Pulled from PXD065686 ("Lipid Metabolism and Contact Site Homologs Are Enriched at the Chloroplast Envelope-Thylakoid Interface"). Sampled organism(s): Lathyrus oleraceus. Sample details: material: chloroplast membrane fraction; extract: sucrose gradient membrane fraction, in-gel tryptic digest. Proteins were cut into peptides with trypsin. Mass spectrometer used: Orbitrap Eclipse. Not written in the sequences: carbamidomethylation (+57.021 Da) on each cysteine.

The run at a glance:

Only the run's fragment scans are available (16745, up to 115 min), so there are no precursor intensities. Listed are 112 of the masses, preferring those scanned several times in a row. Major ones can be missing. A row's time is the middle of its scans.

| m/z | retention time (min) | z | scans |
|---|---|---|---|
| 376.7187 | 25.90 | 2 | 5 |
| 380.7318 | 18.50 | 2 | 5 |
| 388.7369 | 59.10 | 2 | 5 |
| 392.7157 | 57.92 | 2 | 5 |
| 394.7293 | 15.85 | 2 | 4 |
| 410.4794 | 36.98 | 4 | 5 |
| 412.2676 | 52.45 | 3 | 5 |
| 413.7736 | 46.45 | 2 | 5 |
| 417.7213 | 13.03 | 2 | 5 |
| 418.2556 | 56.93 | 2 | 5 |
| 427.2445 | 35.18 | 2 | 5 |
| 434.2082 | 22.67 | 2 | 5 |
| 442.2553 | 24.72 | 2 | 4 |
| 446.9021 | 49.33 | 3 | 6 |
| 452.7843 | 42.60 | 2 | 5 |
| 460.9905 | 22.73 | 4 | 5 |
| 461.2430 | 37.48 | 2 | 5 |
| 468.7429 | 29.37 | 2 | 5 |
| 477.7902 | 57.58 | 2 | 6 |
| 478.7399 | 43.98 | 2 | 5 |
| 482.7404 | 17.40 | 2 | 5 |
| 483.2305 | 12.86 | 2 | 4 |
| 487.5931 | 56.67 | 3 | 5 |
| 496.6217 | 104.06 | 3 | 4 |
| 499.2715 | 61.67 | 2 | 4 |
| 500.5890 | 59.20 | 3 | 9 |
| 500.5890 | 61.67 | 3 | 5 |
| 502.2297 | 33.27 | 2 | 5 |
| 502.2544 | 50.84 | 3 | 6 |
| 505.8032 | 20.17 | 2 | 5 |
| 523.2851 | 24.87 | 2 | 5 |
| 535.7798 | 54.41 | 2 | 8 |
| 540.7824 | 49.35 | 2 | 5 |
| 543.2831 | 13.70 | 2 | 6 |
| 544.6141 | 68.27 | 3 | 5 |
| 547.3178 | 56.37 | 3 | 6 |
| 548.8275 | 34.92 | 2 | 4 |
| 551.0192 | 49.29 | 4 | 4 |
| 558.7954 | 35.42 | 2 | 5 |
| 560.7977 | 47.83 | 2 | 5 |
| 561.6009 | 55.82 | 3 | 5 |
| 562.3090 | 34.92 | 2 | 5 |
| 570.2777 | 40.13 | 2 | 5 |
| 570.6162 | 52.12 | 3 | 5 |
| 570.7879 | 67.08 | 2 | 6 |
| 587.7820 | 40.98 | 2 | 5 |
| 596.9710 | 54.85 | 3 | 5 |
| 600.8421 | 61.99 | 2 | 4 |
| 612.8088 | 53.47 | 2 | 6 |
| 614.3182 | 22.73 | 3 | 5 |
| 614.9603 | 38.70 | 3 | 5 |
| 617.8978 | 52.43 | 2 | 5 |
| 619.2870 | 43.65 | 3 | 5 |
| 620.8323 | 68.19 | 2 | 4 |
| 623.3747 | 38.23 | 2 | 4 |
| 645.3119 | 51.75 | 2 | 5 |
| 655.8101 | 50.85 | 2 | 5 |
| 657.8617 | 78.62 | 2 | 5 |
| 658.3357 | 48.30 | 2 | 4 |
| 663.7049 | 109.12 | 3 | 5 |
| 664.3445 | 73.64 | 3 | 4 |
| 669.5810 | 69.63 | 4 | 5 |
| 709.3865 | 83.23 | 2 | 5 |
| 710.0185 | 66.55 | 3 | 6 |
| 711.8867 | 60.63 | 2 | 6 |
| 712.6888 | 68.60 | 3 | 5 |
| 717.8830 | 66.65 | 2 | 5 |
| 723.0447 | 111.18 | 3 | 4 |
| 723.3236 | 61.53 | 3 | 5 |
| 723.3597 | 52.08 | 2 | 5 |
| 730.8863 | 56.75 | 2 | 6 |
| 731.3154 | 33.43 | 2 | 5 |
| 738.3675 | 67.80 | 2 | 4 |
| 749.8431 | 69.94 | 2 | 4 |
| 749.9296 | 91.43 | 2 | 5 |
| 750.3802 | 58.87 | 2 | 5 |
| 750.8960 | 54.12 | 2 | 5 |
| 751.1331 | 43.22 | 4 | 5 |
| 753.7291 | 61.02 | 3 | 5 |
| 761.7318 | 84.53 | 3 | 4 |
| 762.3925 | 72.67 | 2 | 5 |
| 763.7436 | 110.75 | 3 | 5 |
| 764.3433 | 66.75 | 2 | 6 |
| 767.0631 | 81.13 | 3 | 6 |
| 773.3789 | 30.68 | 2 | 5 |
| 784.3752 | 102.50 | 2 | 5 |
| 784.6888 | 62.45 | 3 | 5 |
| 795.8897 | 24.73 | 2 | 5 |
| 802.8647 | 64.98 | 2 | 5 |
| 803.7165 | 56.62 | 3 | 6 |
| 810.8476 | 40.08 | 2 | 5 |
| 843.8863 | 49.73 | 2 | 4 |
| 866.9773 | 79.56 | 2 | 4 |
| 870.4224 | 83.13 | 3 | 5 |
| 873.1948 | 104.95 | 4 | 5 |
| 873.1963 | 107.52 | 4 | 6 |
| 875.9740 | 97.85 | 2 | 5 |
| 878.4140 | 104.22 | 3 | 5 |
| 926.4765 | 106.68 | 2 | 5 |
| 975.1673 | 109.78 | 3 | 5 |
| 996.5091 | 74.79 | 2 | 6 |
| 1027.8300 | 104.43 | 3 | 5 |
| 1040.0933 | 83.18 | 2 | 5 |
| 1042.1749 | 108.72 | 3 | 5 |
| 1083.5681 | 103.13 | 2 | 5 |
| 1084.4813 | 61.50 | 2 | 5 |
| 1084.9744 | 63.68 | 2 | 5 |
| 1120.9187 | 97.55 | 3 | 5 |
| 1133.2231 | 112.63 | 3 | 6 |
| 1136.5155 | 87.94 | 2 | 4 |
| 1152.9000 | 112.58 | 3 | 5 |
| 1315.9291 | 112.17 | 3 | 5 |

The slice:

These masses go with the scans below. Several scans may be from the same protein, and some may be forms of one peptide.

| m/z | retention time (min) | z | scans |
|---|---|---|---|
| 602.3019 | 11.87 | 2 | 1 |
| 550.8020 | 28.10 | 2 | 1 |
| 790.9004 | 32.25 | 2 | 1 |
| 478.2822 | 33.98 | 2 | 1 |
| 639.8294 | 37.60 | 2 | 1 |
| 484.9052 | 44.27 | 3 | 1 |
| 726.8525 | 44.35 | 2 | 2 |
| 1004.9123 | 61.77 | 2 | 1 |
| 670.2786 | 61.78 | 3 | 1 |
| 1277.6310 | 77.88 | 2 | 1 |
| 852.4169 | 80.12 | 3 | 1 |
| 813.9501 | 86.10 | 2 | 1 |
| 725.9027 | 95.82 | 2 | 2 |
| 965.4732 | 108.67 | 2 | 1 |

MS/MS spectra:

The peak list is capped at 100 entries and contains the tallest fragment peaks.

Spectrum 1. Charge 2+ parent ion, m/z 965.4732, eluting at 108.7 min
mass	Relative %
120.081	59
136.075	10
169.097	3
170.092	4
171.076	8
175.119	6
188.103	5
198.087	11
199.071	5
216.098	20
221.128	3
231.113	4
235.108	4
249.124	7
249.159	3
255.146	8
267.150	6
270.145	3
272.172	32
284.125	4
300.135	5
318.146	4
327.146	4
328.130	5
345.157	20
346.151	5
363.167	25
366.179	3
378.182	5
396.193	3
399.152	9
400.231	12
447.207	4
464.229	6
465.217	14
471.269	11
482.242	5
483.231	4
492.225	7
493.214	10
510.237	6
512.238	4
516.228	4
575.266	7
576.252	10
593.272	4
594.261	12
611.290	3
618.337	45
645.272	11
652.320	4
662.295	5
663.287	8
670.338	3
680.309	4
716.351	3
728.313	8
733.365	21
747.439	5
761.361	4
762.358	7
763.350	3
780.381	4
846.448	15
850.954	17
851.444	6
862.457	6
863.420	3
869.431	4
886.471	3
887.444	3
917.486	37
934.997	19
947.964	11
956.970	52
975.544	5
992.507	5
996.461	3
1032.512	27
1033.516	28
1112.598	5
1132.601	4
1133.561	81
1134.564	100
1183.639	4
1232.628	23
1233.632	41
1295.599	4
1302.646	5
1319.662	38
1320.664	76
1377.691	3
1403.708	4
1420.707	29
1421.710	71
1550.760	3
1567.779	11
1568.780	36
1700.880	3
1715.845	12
Identified fragments:
1134.564  y10 isotope
1133.561  y10
120.081  imm(F)
618.337  y5
1319.662  y12
917.486  y8
272.172  y2
1420.707  y13
1033.516  y9 isotope
1032.512  y9
363.167  b3
1232.628  y11
733.365  y6
345.157  b3-H2O
216.098  b2
846.448  y7
594.261  b5-NH3
400.231  y3
471.269  y4
198.087  b2-H2O
1567.779  y14
493.214  b4-NH3
255.146  y2-NH3
249.124  internal-FT
492.225  b4-H2O
510.237  b4
175.119  y1
482.242  a4
199.071  b2-NH3
378.182  internal-FFT-H2O
1302.646  y12-NH3
188.103  a2
231.113  internal-FT-H2O
593.272  b5-H2O
235.108  internal-SF
680.309  b6-H2O
221.128  internal-FT-CO
1550.760  y14-NH3
396.193  internal-FFT
Peptide: QSFFTSVTDALDFAQPR (almost certain)
From: GATA-type transcription activator N-terminal domain-containing protein (KIW84_052150, A0A9D4WP18)

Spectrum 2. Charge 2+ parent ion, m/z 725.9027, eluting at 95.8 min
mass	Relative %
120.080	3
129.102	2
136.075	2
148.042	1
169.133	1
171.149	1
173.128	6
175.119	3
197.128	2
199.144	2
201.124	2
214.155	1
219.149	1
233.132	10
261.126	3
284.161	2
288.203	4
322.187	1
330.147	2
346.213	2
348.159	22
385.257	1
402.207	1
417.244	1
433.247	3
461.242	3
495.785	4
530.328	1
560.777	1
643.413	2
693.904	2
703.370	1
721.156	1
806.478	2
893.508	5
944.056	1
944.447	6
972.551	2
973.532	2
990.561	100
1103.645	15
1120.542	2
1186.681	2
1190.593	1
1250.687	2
Identified fragments:
990.561  y8
348.159  b3
1103.645  y9
233.132  internal-LM(ox)-CO
173.128  a2
893.508  y7
288.203  y2
495.785  y8++
261.126  internal-LM(ox)
461.242  b4
175.119  y1
433.247  a4
201.124  b2
330.147  b3-H2O
1250.687  y10
284.161  b3-CH4SO
806.478  y6
972.551  y8-H2O
693.904  precursor-CH4SO++
1186.681  y10-CH4SO
643.413  y5
973.532  y8-NH3
136.075  imm(Y)
530.328  y4
417.244  y3
703.370  internal-PSYIIE
Peptide: SLM(ox)IPSYIIELR (almost certain)
From: Protein Ycf2 (ycf2, A0A0F6NGE9)

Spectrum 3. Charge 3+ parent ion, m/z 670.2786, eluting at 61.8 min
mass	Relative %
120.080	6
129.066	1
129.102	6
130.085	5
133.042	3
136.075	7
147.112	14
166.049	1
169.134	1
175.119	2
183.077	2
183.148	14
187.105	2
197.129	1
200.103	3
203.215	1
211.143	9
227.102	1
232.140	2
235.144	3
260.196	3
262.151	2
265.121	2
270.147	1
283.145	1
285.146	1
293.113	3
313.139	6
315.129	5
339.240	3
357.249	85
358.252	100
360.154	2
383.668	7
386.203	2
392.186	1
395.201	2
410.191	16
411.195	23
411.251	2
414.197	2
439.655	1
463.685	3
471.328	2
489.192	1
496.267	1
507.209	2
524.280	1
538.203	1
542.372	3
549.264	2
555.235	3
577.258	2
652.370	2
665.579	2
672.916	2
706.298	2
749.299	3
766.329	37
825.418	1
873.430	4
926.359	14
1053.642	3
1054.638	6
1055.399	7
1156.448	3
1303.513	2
Identified fragments:
766.329  y6
926.359  y7
136.075  imm(Y)
383.668  y6++
1055.399  y8
120.080  imm(F)
315.129  b3
1156.448  y9
463.685  y7++
555.235  y4
749.299  y6-NH3
200.103  b2
133.042  imm(C(cam))
183.077  b2-NH3
507.209  internal-DVYE
414.197  b4
232.140  y2
577.258  b5
386.203  a4
395.201  y3
175.119  y1
1303.513  y10
706.298  b6
549.264  a5
538.203  y4-NH3
Peptide: AQDVYEFTECPNCYGR (almost certain)
From: Proteasome subunit alpha type-2 (KIW84_066451, A0A9D5ADU8)

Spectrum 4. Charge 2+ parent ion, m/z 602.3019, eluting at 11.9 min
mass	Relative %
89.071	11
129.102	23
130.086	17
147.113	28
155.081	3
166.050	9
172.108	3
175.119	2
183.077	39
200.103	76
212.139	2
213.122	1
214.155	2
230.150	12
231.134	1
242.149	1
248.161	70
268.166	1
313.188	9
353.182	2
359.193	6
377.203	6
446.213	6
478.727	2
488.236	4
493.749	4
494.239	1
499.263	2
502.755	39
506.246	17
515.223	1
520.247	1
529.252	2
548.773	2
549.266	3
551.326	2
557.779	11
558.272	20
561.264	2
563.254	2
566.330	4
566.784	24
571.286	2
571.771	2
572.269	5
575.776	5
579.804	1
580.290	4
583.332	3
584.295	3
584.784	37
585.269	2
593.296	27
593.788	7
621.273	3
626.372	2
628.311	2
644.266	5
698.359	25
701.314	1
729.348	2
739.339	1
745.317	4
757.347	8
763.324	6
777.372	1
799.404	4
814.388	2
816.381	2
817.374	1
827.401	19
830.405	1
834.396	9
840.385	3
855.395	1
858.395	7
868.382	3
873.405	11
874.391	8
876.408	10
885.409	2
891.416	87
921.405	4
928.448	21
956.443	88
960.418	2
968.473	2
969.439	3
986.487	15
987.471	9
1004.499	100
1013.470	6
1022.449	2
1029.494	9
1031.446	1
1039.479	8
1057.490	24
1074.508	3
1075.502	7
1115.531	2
Identified fragments:
1004.499  y9
956.443  b9
891.416  y8
200.103  b2
248.161  y2
183.077  b2-NH3
502.755  y9++
147.113  y1
593.296  precursor-H2O++
698.359  b7
566.784  y10++
1057.490  b10
129.102  y1-H2O
928.448  a9
558.272  y10-NH3++
827.401  b8
506.246  y4
130.086  y1-NH3
986.487  y9-H2O
230.150  y2-H2O
873.405  y8-H2O
557.779  y10-H2O++
987.471  y9-NH3
1029.494  a10
834.396  y7
313.188  b3
1039.479  b10-H2O
874.391  y8-NH3
593.788  precursor-NH3++
359.193  y3-H2O
446.213  y8++
377.203  y3
488.236  y4-H2O
799.404  a8
493.749  y9-H2O++
583.332  b6
172.108  a2
621.273  y5
478.727  b9++
214.155  internal-QL-CO
1115.531  y10-NH3
529.252  b10++
816.381  y7-H2O
353.182  b4-NH3
494.239  y9-NH3++
777.372  y6
242.149  internal-QL
817.374  y7-NH3
520.247  b10-H2O++
231.134  y2-NH3
Peptide: AQLGGRDEETK (almost certain)
From: Transmembrane protein (KIW84_020051, A0A9D5B7C0)

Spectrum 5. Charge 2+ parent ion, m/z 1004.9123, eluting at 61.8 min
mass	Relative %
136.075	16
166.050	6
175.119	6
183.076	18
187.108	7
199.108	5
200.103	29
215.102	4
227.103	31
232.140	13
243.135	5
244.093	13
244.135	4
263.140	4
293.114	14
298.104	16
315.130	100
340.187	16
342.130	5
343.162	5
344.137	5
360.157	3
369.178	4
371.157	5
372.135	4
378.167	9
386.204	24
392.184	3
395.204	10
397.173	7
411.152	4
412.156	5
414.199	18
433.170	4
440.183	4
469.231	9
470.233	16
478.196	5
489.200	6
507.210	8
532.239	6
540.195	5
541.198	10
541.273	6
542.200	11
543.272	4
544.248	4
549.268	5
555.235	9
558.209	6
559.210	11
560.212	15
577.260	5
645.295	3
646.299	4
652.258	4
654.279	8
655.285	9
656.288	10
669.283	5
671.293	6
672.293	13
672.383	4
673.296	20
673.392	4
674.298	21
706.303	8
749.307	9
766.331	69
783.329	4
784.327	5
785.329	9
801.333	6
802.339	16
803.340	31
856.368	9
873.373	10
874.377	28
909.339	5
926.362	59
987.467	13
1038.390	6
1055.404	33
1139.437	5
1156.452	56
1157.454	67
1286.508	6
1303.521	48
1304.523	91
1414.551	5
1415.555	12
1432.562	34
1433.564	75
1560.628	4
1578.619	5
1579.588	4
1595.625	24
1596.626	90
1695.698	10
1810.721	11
Same neutral mass as scan 3, at another charge and at about the same time. Shared peaks include that scan's y2, y3, y4, y6, y7, y8, y9 and y10.
Identified fragments:
315.130  b3
766.331  y6
1157.454  y9 isotope
926.362  y7
1156.452  y9
1303.521  y10
1432.562  y11
1055.404  y8
200.103  b2
1595.625  y12
386.204  a4
414.199  b4
183.076  b2-NH3
298.104  b3-NH3
136.075  imm(Y)
293.114  internal-YE
232.140  y2
244.093  internal-QD
395.204  y3
378.167  internal-DVY
749.307  y6-NH3
555.235  y4
706.303  b6
507.210  internal-DVYE
187.108  internal-DV-CO
397.173  b4-NH3
175.119  y1
549.268  a5
669.283  y5
577.260  b5
1414.551  y11-H2O
909.339  y7-NH3
343.162  internal-QDV
215.102  internal-DV
372.135  internal-CPN
440.183  internal-YEF
652.258  y10++
263.140  internal-VY
392.184  internal-VYE
Peptide: AQDVYEFTECPNCYGR (almost certain)
From: Proteasome subunit alpha type-2 (KIW84_066451, A0A9D5ADU8)

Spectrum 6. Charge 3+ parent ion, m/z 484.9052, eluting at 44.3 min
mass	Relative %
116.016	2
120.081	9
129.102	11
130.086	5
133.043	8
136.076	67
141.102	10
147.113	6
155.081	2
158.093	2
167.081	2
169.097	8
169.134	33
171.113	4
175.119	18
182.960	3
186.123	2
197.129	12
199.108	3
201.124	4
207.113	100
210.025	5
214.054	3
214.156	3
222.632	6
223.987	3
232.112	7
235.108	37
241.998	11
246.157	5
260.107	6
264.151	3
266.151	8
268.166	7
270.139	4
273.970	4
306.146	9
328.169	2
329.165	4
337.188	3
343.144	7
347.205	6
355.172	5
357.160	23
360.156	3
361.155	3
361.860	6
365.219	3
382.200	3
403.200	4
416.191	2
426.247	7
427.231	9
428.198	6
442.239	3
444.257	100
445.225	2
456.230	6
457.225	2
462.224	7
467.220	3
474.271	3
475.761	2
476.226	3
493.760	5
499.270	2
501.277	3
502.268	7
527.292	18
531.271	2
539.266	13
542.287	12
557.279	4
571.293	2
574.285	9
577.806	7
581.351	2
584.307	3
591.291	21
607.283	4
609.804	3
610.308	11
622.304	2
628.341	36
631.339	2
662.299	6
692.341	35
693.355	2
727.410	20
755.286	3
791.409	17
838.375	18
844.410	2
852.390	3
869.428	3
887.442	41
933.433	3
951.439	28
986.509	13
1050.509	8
Identified fragments:
444.257  y4
207.113  a2
136.076  imm(Y)
887.442  y8-CH4SO
235.108  b2
628.341  y6-CH4SO
692.341  y6
169.134  internal-PV-CO
951.439  y8
357.160  internal-PVC
591.291  y5
727.410  y7-CH4SO
175.119  y1
527.292  y5-CH4SO
791.409  y7
986.509  y9-CH4SO
197.129  internal-PV
542.287  y10-CH4SO++
141.102  internal-AP-CO
306.146  b3
574.285  y10++
427.231  y4-NH3
1050.509  y9
133.043  imm(C(cam))
169.097  internal-AP
426.247  y4-H2O
232.112  internal-VC-CO
577.806  y11-CH4SO++
268.166  internal-APV
343.144  internal-CVT-H2O
502.268  b5
456.230  internal-PVCV
260.107  internal-VC
428.198  internal-APVC
662.299  b6
222.632  y4++
347.205  y3
246.157  y2
201.124  internal-VT
171.113  internal-PT-CO
403.200  b4
557.279  internal-PVCVT
609.804  y11++
933.433  y8-H2O
474.271  a5
361.155  internal-CVT
467.220  y8-H2O++
476.226  y8++
199.108  internal-PT
158.093  y1-NH3
844.410  b8-H2O
Peptide: AYAPVCVTM(ox)PTAR (almost certain)
From: Photosystem II 5 kDa protein, chloroplastic (KIW84_074848, A0A9D4VSA9)

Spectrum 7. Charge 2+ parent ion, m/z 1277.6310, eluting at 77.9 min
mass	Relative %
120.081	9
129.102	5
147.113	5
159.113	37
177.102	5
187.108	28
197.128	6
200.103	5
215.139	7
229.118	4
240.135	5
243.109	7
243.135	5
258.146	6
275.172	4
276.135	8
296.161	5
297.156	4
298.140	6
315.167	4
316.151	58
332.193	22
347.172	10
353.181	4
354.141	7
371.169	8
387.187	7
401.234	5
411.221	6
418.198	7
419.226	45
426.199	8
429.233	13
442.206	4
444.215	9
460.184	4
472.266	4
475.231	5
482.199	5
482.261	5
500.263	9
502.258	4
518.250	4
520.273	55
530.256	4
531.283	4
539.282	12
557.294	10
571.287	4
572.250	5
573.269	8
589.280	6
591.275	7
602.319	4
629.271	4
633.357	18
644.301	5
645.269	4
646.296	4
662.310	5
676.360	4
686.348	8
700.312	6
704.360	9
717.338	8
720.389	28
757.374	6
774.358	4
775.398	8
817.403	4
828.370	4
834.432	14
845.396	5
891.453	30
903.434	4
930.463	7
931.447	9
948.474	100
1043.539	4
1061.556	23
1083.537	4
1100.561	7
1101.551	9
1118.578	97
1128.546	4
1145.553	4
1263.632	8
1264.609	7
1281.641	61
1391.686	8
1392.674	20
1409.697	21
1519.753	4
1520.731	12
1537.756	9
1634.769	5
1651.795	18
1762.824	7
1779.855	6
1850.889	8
Identified fragments:
948.474  y10
1118.578  y12
1281.641  y13
316.151  b3
520.273  y5
419.226  y4
159.113  a2
891.453  y9
720.389  y7
187.108  b2
1061.556  y11
332.193  y3
1409.697  y14
1392.674  y14-NH3
633.357  y6
1651.795  y16
834.432  y8
429.233  b4
539.282  b6-H2O
1520.731  y15-NH3
347.172  internal-FAQ
557.294  b6
1537.756  y15
1101.551  y12-NH3
704.360  b7
931.447  y10-NH3
120.081  imm(F)
276.135  internal-AGF
1850.889  y18
371.169  internal-QNQ
1391.686  y14-H2O
686.348  b7-H2O
775.398  b8
1263.632  y13-H2O
1100.561  y12-H2O
215.139  internal-LT
243.109  internal-QN
930.463  y10-H2O
1264.609  y13-NH3
1762.824  y17-NH3
258.146  y2-NH3
298.140  b3-H2O
1779.855  y17
411.221  b4-H2O
197.128  internal-LT-H2O
1634.769  y16-NH3
482.261  b5-H2O
129.102  y1-H2O
200.103  internal-AQ
147.113  y1
243.135  internal-EI
1145.553  b11
502.258  y5-H2O
315.167  y3-NH3
229.118  internal-VE
442.206  internal-AQNQ
1519.753  y15-H2O
1043.539  y11-H2O
275.172  y2
817.403  y8-NH3
Peptide: SVEIAGFAQNQQYGLGGNSLTSGQK (almost certain)
From: Rubredoxin-like domain-containing protein (KIW84_051357, A0A9D5ADT6)

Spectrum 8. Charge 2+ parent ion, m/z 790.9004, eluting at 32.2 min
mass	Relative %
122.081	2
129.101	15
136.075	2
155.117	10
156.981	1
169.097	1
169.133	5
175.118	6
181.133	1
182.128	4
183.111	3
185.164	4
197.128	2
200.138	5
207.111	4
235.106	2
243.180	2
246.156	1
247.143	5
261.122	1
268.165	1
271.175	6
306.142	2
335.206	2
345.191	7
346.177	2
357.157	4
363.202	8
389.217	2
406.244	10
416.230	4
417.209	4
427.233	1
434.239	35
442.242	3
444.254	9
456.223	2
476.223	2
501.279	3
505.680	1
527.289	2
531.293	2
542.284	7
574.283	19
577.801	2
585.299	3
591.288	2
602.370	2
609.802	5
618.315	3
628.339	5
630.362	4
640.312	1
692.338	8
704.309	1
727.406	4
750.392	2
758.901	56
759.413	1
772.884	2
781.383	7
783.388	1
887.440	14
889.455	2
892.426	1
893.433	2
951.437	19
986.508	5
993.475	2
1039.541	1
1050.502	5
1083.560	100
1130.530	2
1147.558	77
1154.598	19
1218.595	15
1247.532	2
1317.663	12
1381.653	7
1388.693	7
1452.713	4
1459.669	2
Against scan 6, this peptide measures about 128.09 Da heavier. Shared peaks include that scan's y4, y5, y6, y8, y8++, y9, y10++ and y11++. Shifted by that mass: scan 6's b2 to 363.202 (b3 here), b3 to 434.239 (b4 here), b4 to 531.293 (b5 here), b5 to 630.362 (b6 here).
Identified fragments:
1083.560  y10-CH4SO
1147.558  y10
758.901  precursor-CH4SO++
434.239  b4
1154.598  y11-CH4SO
574.283  y10++
951.437  y8
1218.595  y11
887.440  y8-CH4SO
1317.663  y12-CH4SO
406.244  a4
444.254  y4
692.338  y6
363.202  b3
1388.693  y13-CH4SO
1381.653  y12
542.284  y10-CH4SO++
345.191  b3-H2O
175.118  y1
609.802  y11++
169.133  internal-PV-CO
628.339  y6-CH4SO
1050.502  y9
200.138  b2
986.508  y9-CH4SO
727.406  y7-CH4SO
182.128  b2-H2O
416.230  b4-H2O
630.362  b6
417.209  b4-NH3
207.111  internal-AY-CO
1452.713  y13
357.157  internal-PVC
183.111  b2-NH3
136.075  imm(Y)
527.289  y5-CH4SO
577.801  y11-CH4SO++
235.106  internal-AY
889.455  b8
1130.530  y10-NH3
197.128  internal-PV
456.223  internal-PVCV
335.206  a3
346.177  b3-NH3
591.288  y5
476.223  y8++
306.142  internal-AYA
531.293  b5
704.309  internal-PVCVTM(ox)
427.233  y4-NH3
169.097  internal-AP
268.165  internal-APV
246.156  y2
Peptide: KAYAPVCVTM(ox)PTAR (almost certain)
From: Photosystem II 5 kDa protein, chloroplastic (KIW84_074848, A0A9D4VSA9)

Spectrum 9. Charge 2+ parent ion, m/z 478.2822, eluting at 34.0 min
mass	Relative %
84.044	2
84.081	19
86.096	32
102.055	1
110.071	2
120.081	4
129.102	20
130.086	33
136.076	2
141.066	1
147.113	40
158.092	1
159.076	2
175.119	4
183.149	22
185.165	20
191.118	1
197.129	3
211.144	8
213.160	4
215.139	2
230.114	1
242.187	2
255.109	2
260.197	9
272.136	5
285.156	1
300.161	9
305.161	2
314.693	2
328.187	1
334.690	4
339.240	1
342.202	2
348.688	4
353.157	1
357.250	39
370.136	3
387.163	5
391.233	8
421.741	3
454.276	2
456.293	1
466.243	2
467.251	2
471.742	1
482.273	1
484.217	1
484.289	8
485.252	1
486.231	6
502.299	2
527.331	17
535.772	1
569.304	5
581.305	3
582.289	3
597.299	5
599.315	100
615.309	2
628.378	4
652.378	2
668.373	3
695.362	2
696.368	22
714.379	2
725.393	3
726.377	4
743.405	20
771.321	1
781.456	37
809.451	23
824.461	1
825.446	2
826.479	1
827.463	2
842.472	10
Identified fragments:
599.315  b6
147.113  y1
357.250  y3
781.456  a8
130.086  y1-NH3
86.096  imm(L/I)
809.451  b8
696.368  b7
183.149  internal-IP-CO
129.102  y1-H2O
84.081  imm(K-NH3)
260.197  y2
211.144  internal-IP
486.231  b5
581.305  b6-H2O
582.289  b6-NH3
668.373  a7
242.187  y2-H2O
285.156  b3
339.240  y3-H2O
Peptide: NLGNSIPIK (less likely); else LNGNSIPIK (less likely)
From: Domain X domain-containing protein (KIW84_070955, A0A9D4ZT02), if the peptide is right

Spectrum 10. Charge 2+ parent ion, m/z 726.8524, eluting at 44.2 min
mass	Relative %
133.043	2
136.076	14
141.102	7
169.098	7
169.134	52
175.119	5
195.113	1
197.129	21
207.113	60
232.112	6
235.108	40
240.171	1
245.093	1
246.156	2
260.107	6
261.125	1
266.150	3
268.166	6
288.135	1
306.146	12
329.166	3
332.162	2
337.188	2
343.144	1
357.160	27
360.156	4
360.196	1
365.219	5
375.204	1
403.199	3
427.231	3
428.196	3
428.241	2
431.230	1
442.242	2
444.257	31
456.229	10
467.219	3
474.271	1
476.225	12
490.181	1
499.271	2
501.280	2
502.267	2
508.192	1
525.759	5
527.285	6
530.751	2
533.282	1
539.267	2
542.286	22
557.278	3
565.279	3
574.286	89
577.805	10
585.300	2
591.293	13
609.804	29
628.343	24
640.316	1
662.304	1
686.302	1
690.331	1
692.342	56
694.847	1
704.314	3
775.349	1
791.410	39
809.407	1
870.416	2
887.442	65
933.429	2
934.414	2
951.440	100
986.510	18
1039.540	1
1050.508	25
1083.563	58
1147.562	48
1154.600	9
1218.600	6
Same neutral mass as scan 6, in a different charge state and at about the same time. Shared peaks include that scan's y5, y6, y7, y8, y8++, y9, y10++ and y11++.
Identified fragments:
951.440  y8
574.286  y10++
887.442  y8-CH4SO
207.113  a2
1083.563  y10-CH4SO
692.342  y6
169.134  internal-PV-CO
1147.562  y10
235.108  b2
791.410  y7
444.257  y4
609.804  y11++
357.160  internal-PVC
1050.508  y9
628.343  y6-CH4SO
542.286  y10-CH4SO++
197.129  internal-PV
986.510  y9-CH4SO
136.076  imm(Y)
591.293  y5
476.225  y8++
306.146  b3
577.805  y11-CH4SO++
456.229  internal-PVCV
1154.600  y11-CH4SO
141.102  internal-AP-CO
169.098  internal-AP
260.107  internal-VC
1218.600  y11
268.166  internal-APV
232.112  internal-VC-CO
175.119  y1
525.759  y9++
704.314  internal-PVCVTM(ox)
427.231  y4-NH3
557.278  internal-PVCVT
403.199  b4
467.219  y8-H2O++
428.196  internal-APVC
565.279  y10-H2O++
133.043  imm(C(cam))
502.267  b5
246.156  y2
934.414  y8-NH3
933.429  y8-H2O
332.162  internal-YAP
662.304  b6
508.192  internal-CVTM(ox)
474.271  a5
431.230  internal-YAPV
288.135  b3-H2O
375.204  a4
Peptide: AYAPVCVTM(ox)PTAR (almost certain)
From: Photosystem II 5 kDa protein, chloroplastic (KIW84_074848, A0A9D4VSA9)

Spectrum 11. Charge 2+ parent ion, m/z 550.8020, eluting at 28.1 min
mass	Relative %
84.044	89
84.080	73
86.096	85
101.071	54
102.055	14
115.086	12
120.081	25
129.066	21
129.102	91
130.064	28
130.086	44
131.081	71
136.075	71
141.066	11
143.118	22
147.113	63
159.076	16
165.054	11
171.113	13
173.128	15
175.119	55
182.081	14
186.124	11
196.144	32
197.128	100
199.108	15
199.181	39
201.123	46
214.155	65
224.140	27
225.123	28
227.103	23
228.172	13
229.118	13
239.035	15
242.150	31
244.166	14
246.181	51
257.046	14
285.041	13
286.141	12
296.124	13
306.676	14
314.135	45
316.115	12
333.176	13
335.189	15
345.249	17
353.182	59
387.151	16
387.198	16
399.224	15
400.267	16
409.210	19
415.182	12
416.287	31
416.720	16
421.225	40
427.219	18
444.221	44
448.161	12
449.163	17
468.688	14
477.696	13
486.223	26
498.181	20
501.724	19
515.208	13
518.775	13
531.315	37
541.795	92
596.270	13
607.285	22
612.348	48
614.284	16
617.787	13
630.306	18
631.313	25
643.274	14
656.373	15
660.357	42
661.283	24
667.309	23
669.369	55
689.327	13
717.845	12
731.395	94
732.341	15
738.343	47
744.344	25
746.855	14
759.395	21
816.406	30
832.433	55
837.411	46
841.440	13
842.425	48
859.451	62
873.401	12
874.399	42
Identified fragments:
731.395  y7
541.795  precursor-H2O++
129.102  y1-H2O
84.044  imm(E-H2O)
86.096  imm(L/I)
84.080  imm(K-NH3)
214.155  a2
147.113  y1
859.451  y8
353.182  b3-NH3
101.071  a1
246.181  y2
842.425  y8-NH3
738.343  b7-H2O
837.411  b8-H2O
130.086  y1-NH3
660.357  y6
421.225  y8-H2O++
531.315  y5
242.150  b2
416.287  y4
225.123  b2-NH3
224.140  b2-H2O
667.309  b6-H2O
345.249  y3
387.151  internal-AEDA
102.055  imm(E)
841.440  y8-H2O
228.172  y2-H2O
286.141  internal-DAV
316.115  internal-AED
415.182  internal-EDAV
Peptide: QLQAEDAVVK (almost certain)
From: Small ribosomal subunit protein bS1c (KIW84_014467, A0A9D5BN94)

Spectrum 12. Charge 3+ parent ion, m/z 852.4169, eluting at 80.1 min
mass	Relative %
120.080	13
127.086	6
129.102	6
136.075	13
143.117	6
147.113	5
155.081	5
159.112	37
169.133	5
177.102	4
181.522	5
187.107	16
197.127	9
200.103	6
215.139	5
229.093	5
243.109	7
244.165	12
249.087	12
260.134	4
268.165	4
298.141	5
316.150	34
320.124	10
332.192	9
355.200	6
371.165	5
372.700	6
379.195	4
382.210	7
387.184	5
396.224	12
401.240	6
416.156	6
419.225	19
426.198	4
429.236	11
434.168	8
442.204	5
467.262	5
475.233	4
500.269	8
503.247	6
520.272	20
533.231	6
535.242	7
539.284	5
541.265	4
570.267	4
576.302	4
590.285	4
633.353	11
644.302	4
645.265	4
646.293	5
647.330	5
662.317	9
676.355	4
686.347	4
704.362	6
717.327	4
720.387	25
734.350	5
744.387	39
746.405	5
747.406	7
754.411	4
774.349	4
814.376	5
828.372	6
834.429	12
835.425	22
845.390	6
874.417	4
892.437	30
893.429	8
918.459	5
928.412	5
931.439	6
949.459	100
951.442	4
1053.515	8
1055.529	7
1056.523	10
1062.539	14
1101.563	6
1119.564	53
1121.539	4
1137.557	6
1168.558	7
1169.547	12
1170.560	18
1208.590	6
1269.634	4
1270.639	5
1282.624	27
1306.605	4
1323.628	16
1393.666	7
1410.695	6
Compared with scan 7, the neutral mass is about 0.98 Da heavier. Shared peaks include that scan's b4, b7, y1, y3, y4, y5, y6 and y7. Shifted by that mass: scan 7's y9 to 892.437, y10 to 949.459, y11 to 1062.539, y12 to 1119.564, y13 to 1282.624.
Identified fragments:
949.459  y10
1119.564  y12
159.112  a2
316.150  b3
892.437  y9
1282.624  y13
720.387  y7
520.272  y5
419.225  y4
187.107  b2
1062.539  y11
120.080  imm(F)
136.075  imm(Y)
429.236  b4
633.353  y6
332.192  y3
197.127  internal-LT-H2O
500.269  b5
243.109  internal-QN
1393.666  y14-NH3
1101.563  y12-H2O
503.247  y5-NH3
401.240  a4
704.362  b7
931.439  y10-H2O
129.102  y1-H2O
200.103  internal-AQ
1410.695  y14
371.165  internal-QNQ
539.284  b6-H2O
147.113  y1
298.141  b3-H2O
442.204  internal-AQNQ
215.139  internal-LT
686.347  b7-H2O
475.233  y10++
Peptide: SVEIAGFAQNQQYGLGGN(deam)SLTSGQK (highly likely)
From: Rubredoxin-like domain-containing protein (KIW84_051357, A0A9D5ADT6)

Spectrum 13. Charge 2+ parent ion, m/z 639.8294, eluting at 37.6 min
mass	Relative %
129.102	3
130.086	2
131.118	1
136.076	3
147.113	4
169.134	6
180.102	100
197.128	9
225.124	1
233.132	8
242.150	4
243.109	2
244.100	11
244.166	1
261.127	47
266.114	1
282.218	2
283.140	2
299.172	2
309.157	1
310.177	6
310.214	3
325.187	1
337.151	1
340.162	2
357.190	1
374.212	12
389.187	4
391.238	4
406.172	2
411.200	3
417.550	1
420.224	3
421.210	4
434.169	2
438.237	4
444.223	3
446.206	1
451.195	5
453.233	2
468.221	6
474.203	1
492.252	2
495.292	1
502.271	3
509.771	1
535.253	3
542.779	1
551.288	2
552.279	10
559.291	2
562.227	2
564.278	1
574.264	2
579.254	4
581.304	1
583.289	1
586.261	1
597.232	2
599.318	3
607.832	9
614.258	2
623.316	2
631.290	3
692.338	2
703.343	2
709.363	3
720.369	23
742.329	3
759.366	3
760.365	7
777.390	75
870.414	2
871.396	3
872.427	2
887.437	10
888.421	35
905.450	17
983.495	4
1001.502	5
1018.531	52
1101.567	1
Identified fragments:
777.390  y7
1018.531  y9
261.127  b2
888.421  y8-NH3
720.369  y6
905.450  y8
374.212  b3
552.279  y4
197.128  b2-CH4SO
607.832  precursor-CH4SO++
233.132  a2
760.365  y7-NH3
310.177  y2
1001.502  y9-NH3
389.187  internal-M(ox)IQ
421.210  y3-NH3
147.113  y1
242.150  internal-IQ
438.237  y3
129.102  y1-H2O
310.214  b3-CH4SO
420.224  y3-H2O
535.253  y4-NH3
411.200  internal-PANQ
136.076  imm(Y)
502.271  b4
703.343  y6-NH3
406.172  internal-NQY
130.086  y1-NH3
283.140  internal-QGP
574.264  internal-PANQY
623.316  y5
299.172  internal-IQG
559.291  b5
340.162  internal-GPAN
551.288  y10-CH4SO++
453.233  y8++
243.109  internal-NQ
446.206  internal-M(ox)IQG
495.292  b5-CH4SO
583.289  y10++
509.771  y9++
1101.567  y10-CH4SO
Peptide: LM(ox)IQGPANQYK (almost certain)
From: S-adenosylmethionine carrier 1 (KIW84_071365, A0A9D4ZUQ4)

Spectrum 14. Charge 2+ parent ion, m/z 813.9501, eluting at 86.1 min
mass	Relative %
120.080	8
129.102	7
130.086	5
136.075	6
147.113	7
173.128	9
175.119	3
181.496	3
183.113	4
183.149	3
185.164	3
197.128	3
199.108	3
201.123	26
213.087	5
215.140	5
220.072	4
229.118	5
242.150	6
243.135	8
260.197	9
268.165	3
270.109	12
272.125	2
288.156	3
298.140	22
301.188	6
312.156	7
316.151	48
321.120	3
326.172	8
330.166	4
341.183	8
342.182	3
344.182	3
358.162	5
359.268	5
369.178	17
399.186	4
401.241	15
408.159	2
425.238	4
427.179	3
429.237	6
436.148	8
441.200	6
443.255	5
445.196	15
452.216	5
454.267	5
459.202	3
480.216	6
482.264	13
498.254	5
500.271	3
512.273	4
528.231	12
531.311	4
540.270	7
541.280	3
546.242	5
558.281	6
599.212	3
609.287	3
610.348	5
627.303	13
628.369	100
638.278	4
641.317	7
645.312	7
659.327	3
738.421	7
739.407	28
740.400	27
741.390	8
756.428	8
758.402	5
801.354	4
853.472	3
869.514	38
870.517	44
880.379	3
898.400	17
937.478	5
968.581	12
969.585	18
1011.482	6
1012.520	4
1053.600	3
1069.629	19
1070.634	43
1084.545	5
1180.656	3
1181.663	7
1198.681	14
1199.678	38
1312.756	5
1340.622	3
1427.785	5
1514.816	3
Identified fragments:
628.369  y6
316.151  b3
869.514  y8
739.407  y7-NH3
201.123  b2
298.140  b3-H2O
1069.629  y10
369.178  internal-PGDV
401.241  a4
445.196  internal-SDIE
1198.681  y11
482.264  internal-PGDVL
968.581  y9
270.109  internal-PGD
260.197  y2
173.128  a2
756.428  y7
326.172  internal-IET-H2O
243.135  internal-IE
147.113  y1
1181.663  y11-NH3
312.156  internal-ETV-H2O
641.317  b6-H2O
129.102  y1-H2O
540.270  b5-H2O
738.421  y7-H2O
242.150  internal-LQ
429.237  b4
558.281  b5
610.348  y6-H2O
130.086  y1-NH3
229.118  internal-DI
358.162  internal-DIE
359.268  y3
443.255  internal-IETV
758.402  b7
215.140  internal-IE-CO
531.311  y5
183.113  b2-H2O
330.166  internal-ETV
659.327  b6
1180.656  y11-H2O
288.156  a3
344.182  internal-IET
853.472  b8-H2O
272.125  internal-GDV
Peptide: ISDIETVLQPGDVLK (almost certain)
From: Small ribosomal subunit protein bS1c (KIW84_014467, A0A9D5BN94)

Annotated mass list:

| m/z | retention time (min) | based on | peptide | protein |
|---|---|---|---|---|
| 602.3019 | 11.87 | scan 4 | AQLGGRDEETK | Transmembrane protein (A0A9D5B7C0) |
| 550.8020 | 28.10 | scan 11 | QLQAEDAVVK | Small ribosomal subunit protein bS1c (A0A9D5BN94) |
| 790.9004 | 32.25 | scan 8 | KAYAPVCVTM(ox)PTAR | Photosystem II 5 kDa protein, chloroplastic (A0A9D4VSA9) |
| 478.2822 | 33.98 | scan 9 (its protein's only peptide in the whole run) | NLGNSIPIK (only a guess) | Domain X domain-containing protein (A0A9D4ZT02), if the peptide is right (rests on one peptide) |
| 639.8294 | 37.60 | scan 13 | LM(ox)IQGPANQYK | S-adenosylmethionine carrier 1 (A0A9D4ZUQ4) |
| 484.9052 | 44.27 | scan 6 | AYAPVCVTM(ox)PTAR | Photosystem II 5 kDa protein, chloroplastic (A0A9D4VSA9) |
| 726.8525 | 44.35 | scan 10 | AYAPVCVTM(ox)PTAR | Photosystem II 5 kDa protein, chloroplastic (A0A9D4VSA9) |
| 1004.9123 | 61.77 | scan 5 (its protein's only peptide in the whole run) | AQDVYEFTECPNCYGR | Proteasome subunit alpha type-2 (A0A9D5ADU8) (rests on one peptide) |
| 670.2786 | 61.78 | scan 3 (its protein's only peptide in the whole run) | AQDVYEFTECPNCYGR | Proteasome subunit alpha type-2 (A0A9D5ADU8) (rests on one peptide) |
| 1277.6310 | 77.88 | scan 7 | SVEIAGFAQNQQYGLGGNSLTSGQK | Rubredoxin-like domain-containing protein (A0A9D5ADT6) |
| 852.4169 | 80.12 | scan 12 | SVEIAGFAQNQQYGLGGN(deam)SLTSGQK | Rubredoxin-like domain-containing protein (A0A9D5ADT6) |
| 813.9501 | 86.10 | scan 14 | ISDIETVLQPGDVLK | Small ribosomal subunit protein bS1c (A0A9D5BN94) |
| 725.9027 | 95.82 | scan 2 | SLM(ox)IPSYIIELR | ycf2 |
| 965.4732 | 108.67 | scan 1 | QSFFTSVTDALDFAQPR | GATA-type transcription activator N-terminal domain-containing protein (A0A9D4WP18) |

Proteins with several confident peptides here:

- Scans 6, 8 and 10: 2 peptides of Photosystem II 5 kDa protein, chloroplastic (KIW84_074848, A0A9D4VSA9). These scans cover residues 90-103 of its 107 residues.
- Scans 11 and 14: 2 peptides of Small ribosomal subunit protein bS1c (KIW84_014467, A0A9D5BN94). These scans cover residues 176-185 and 294-308 of its 407 residues.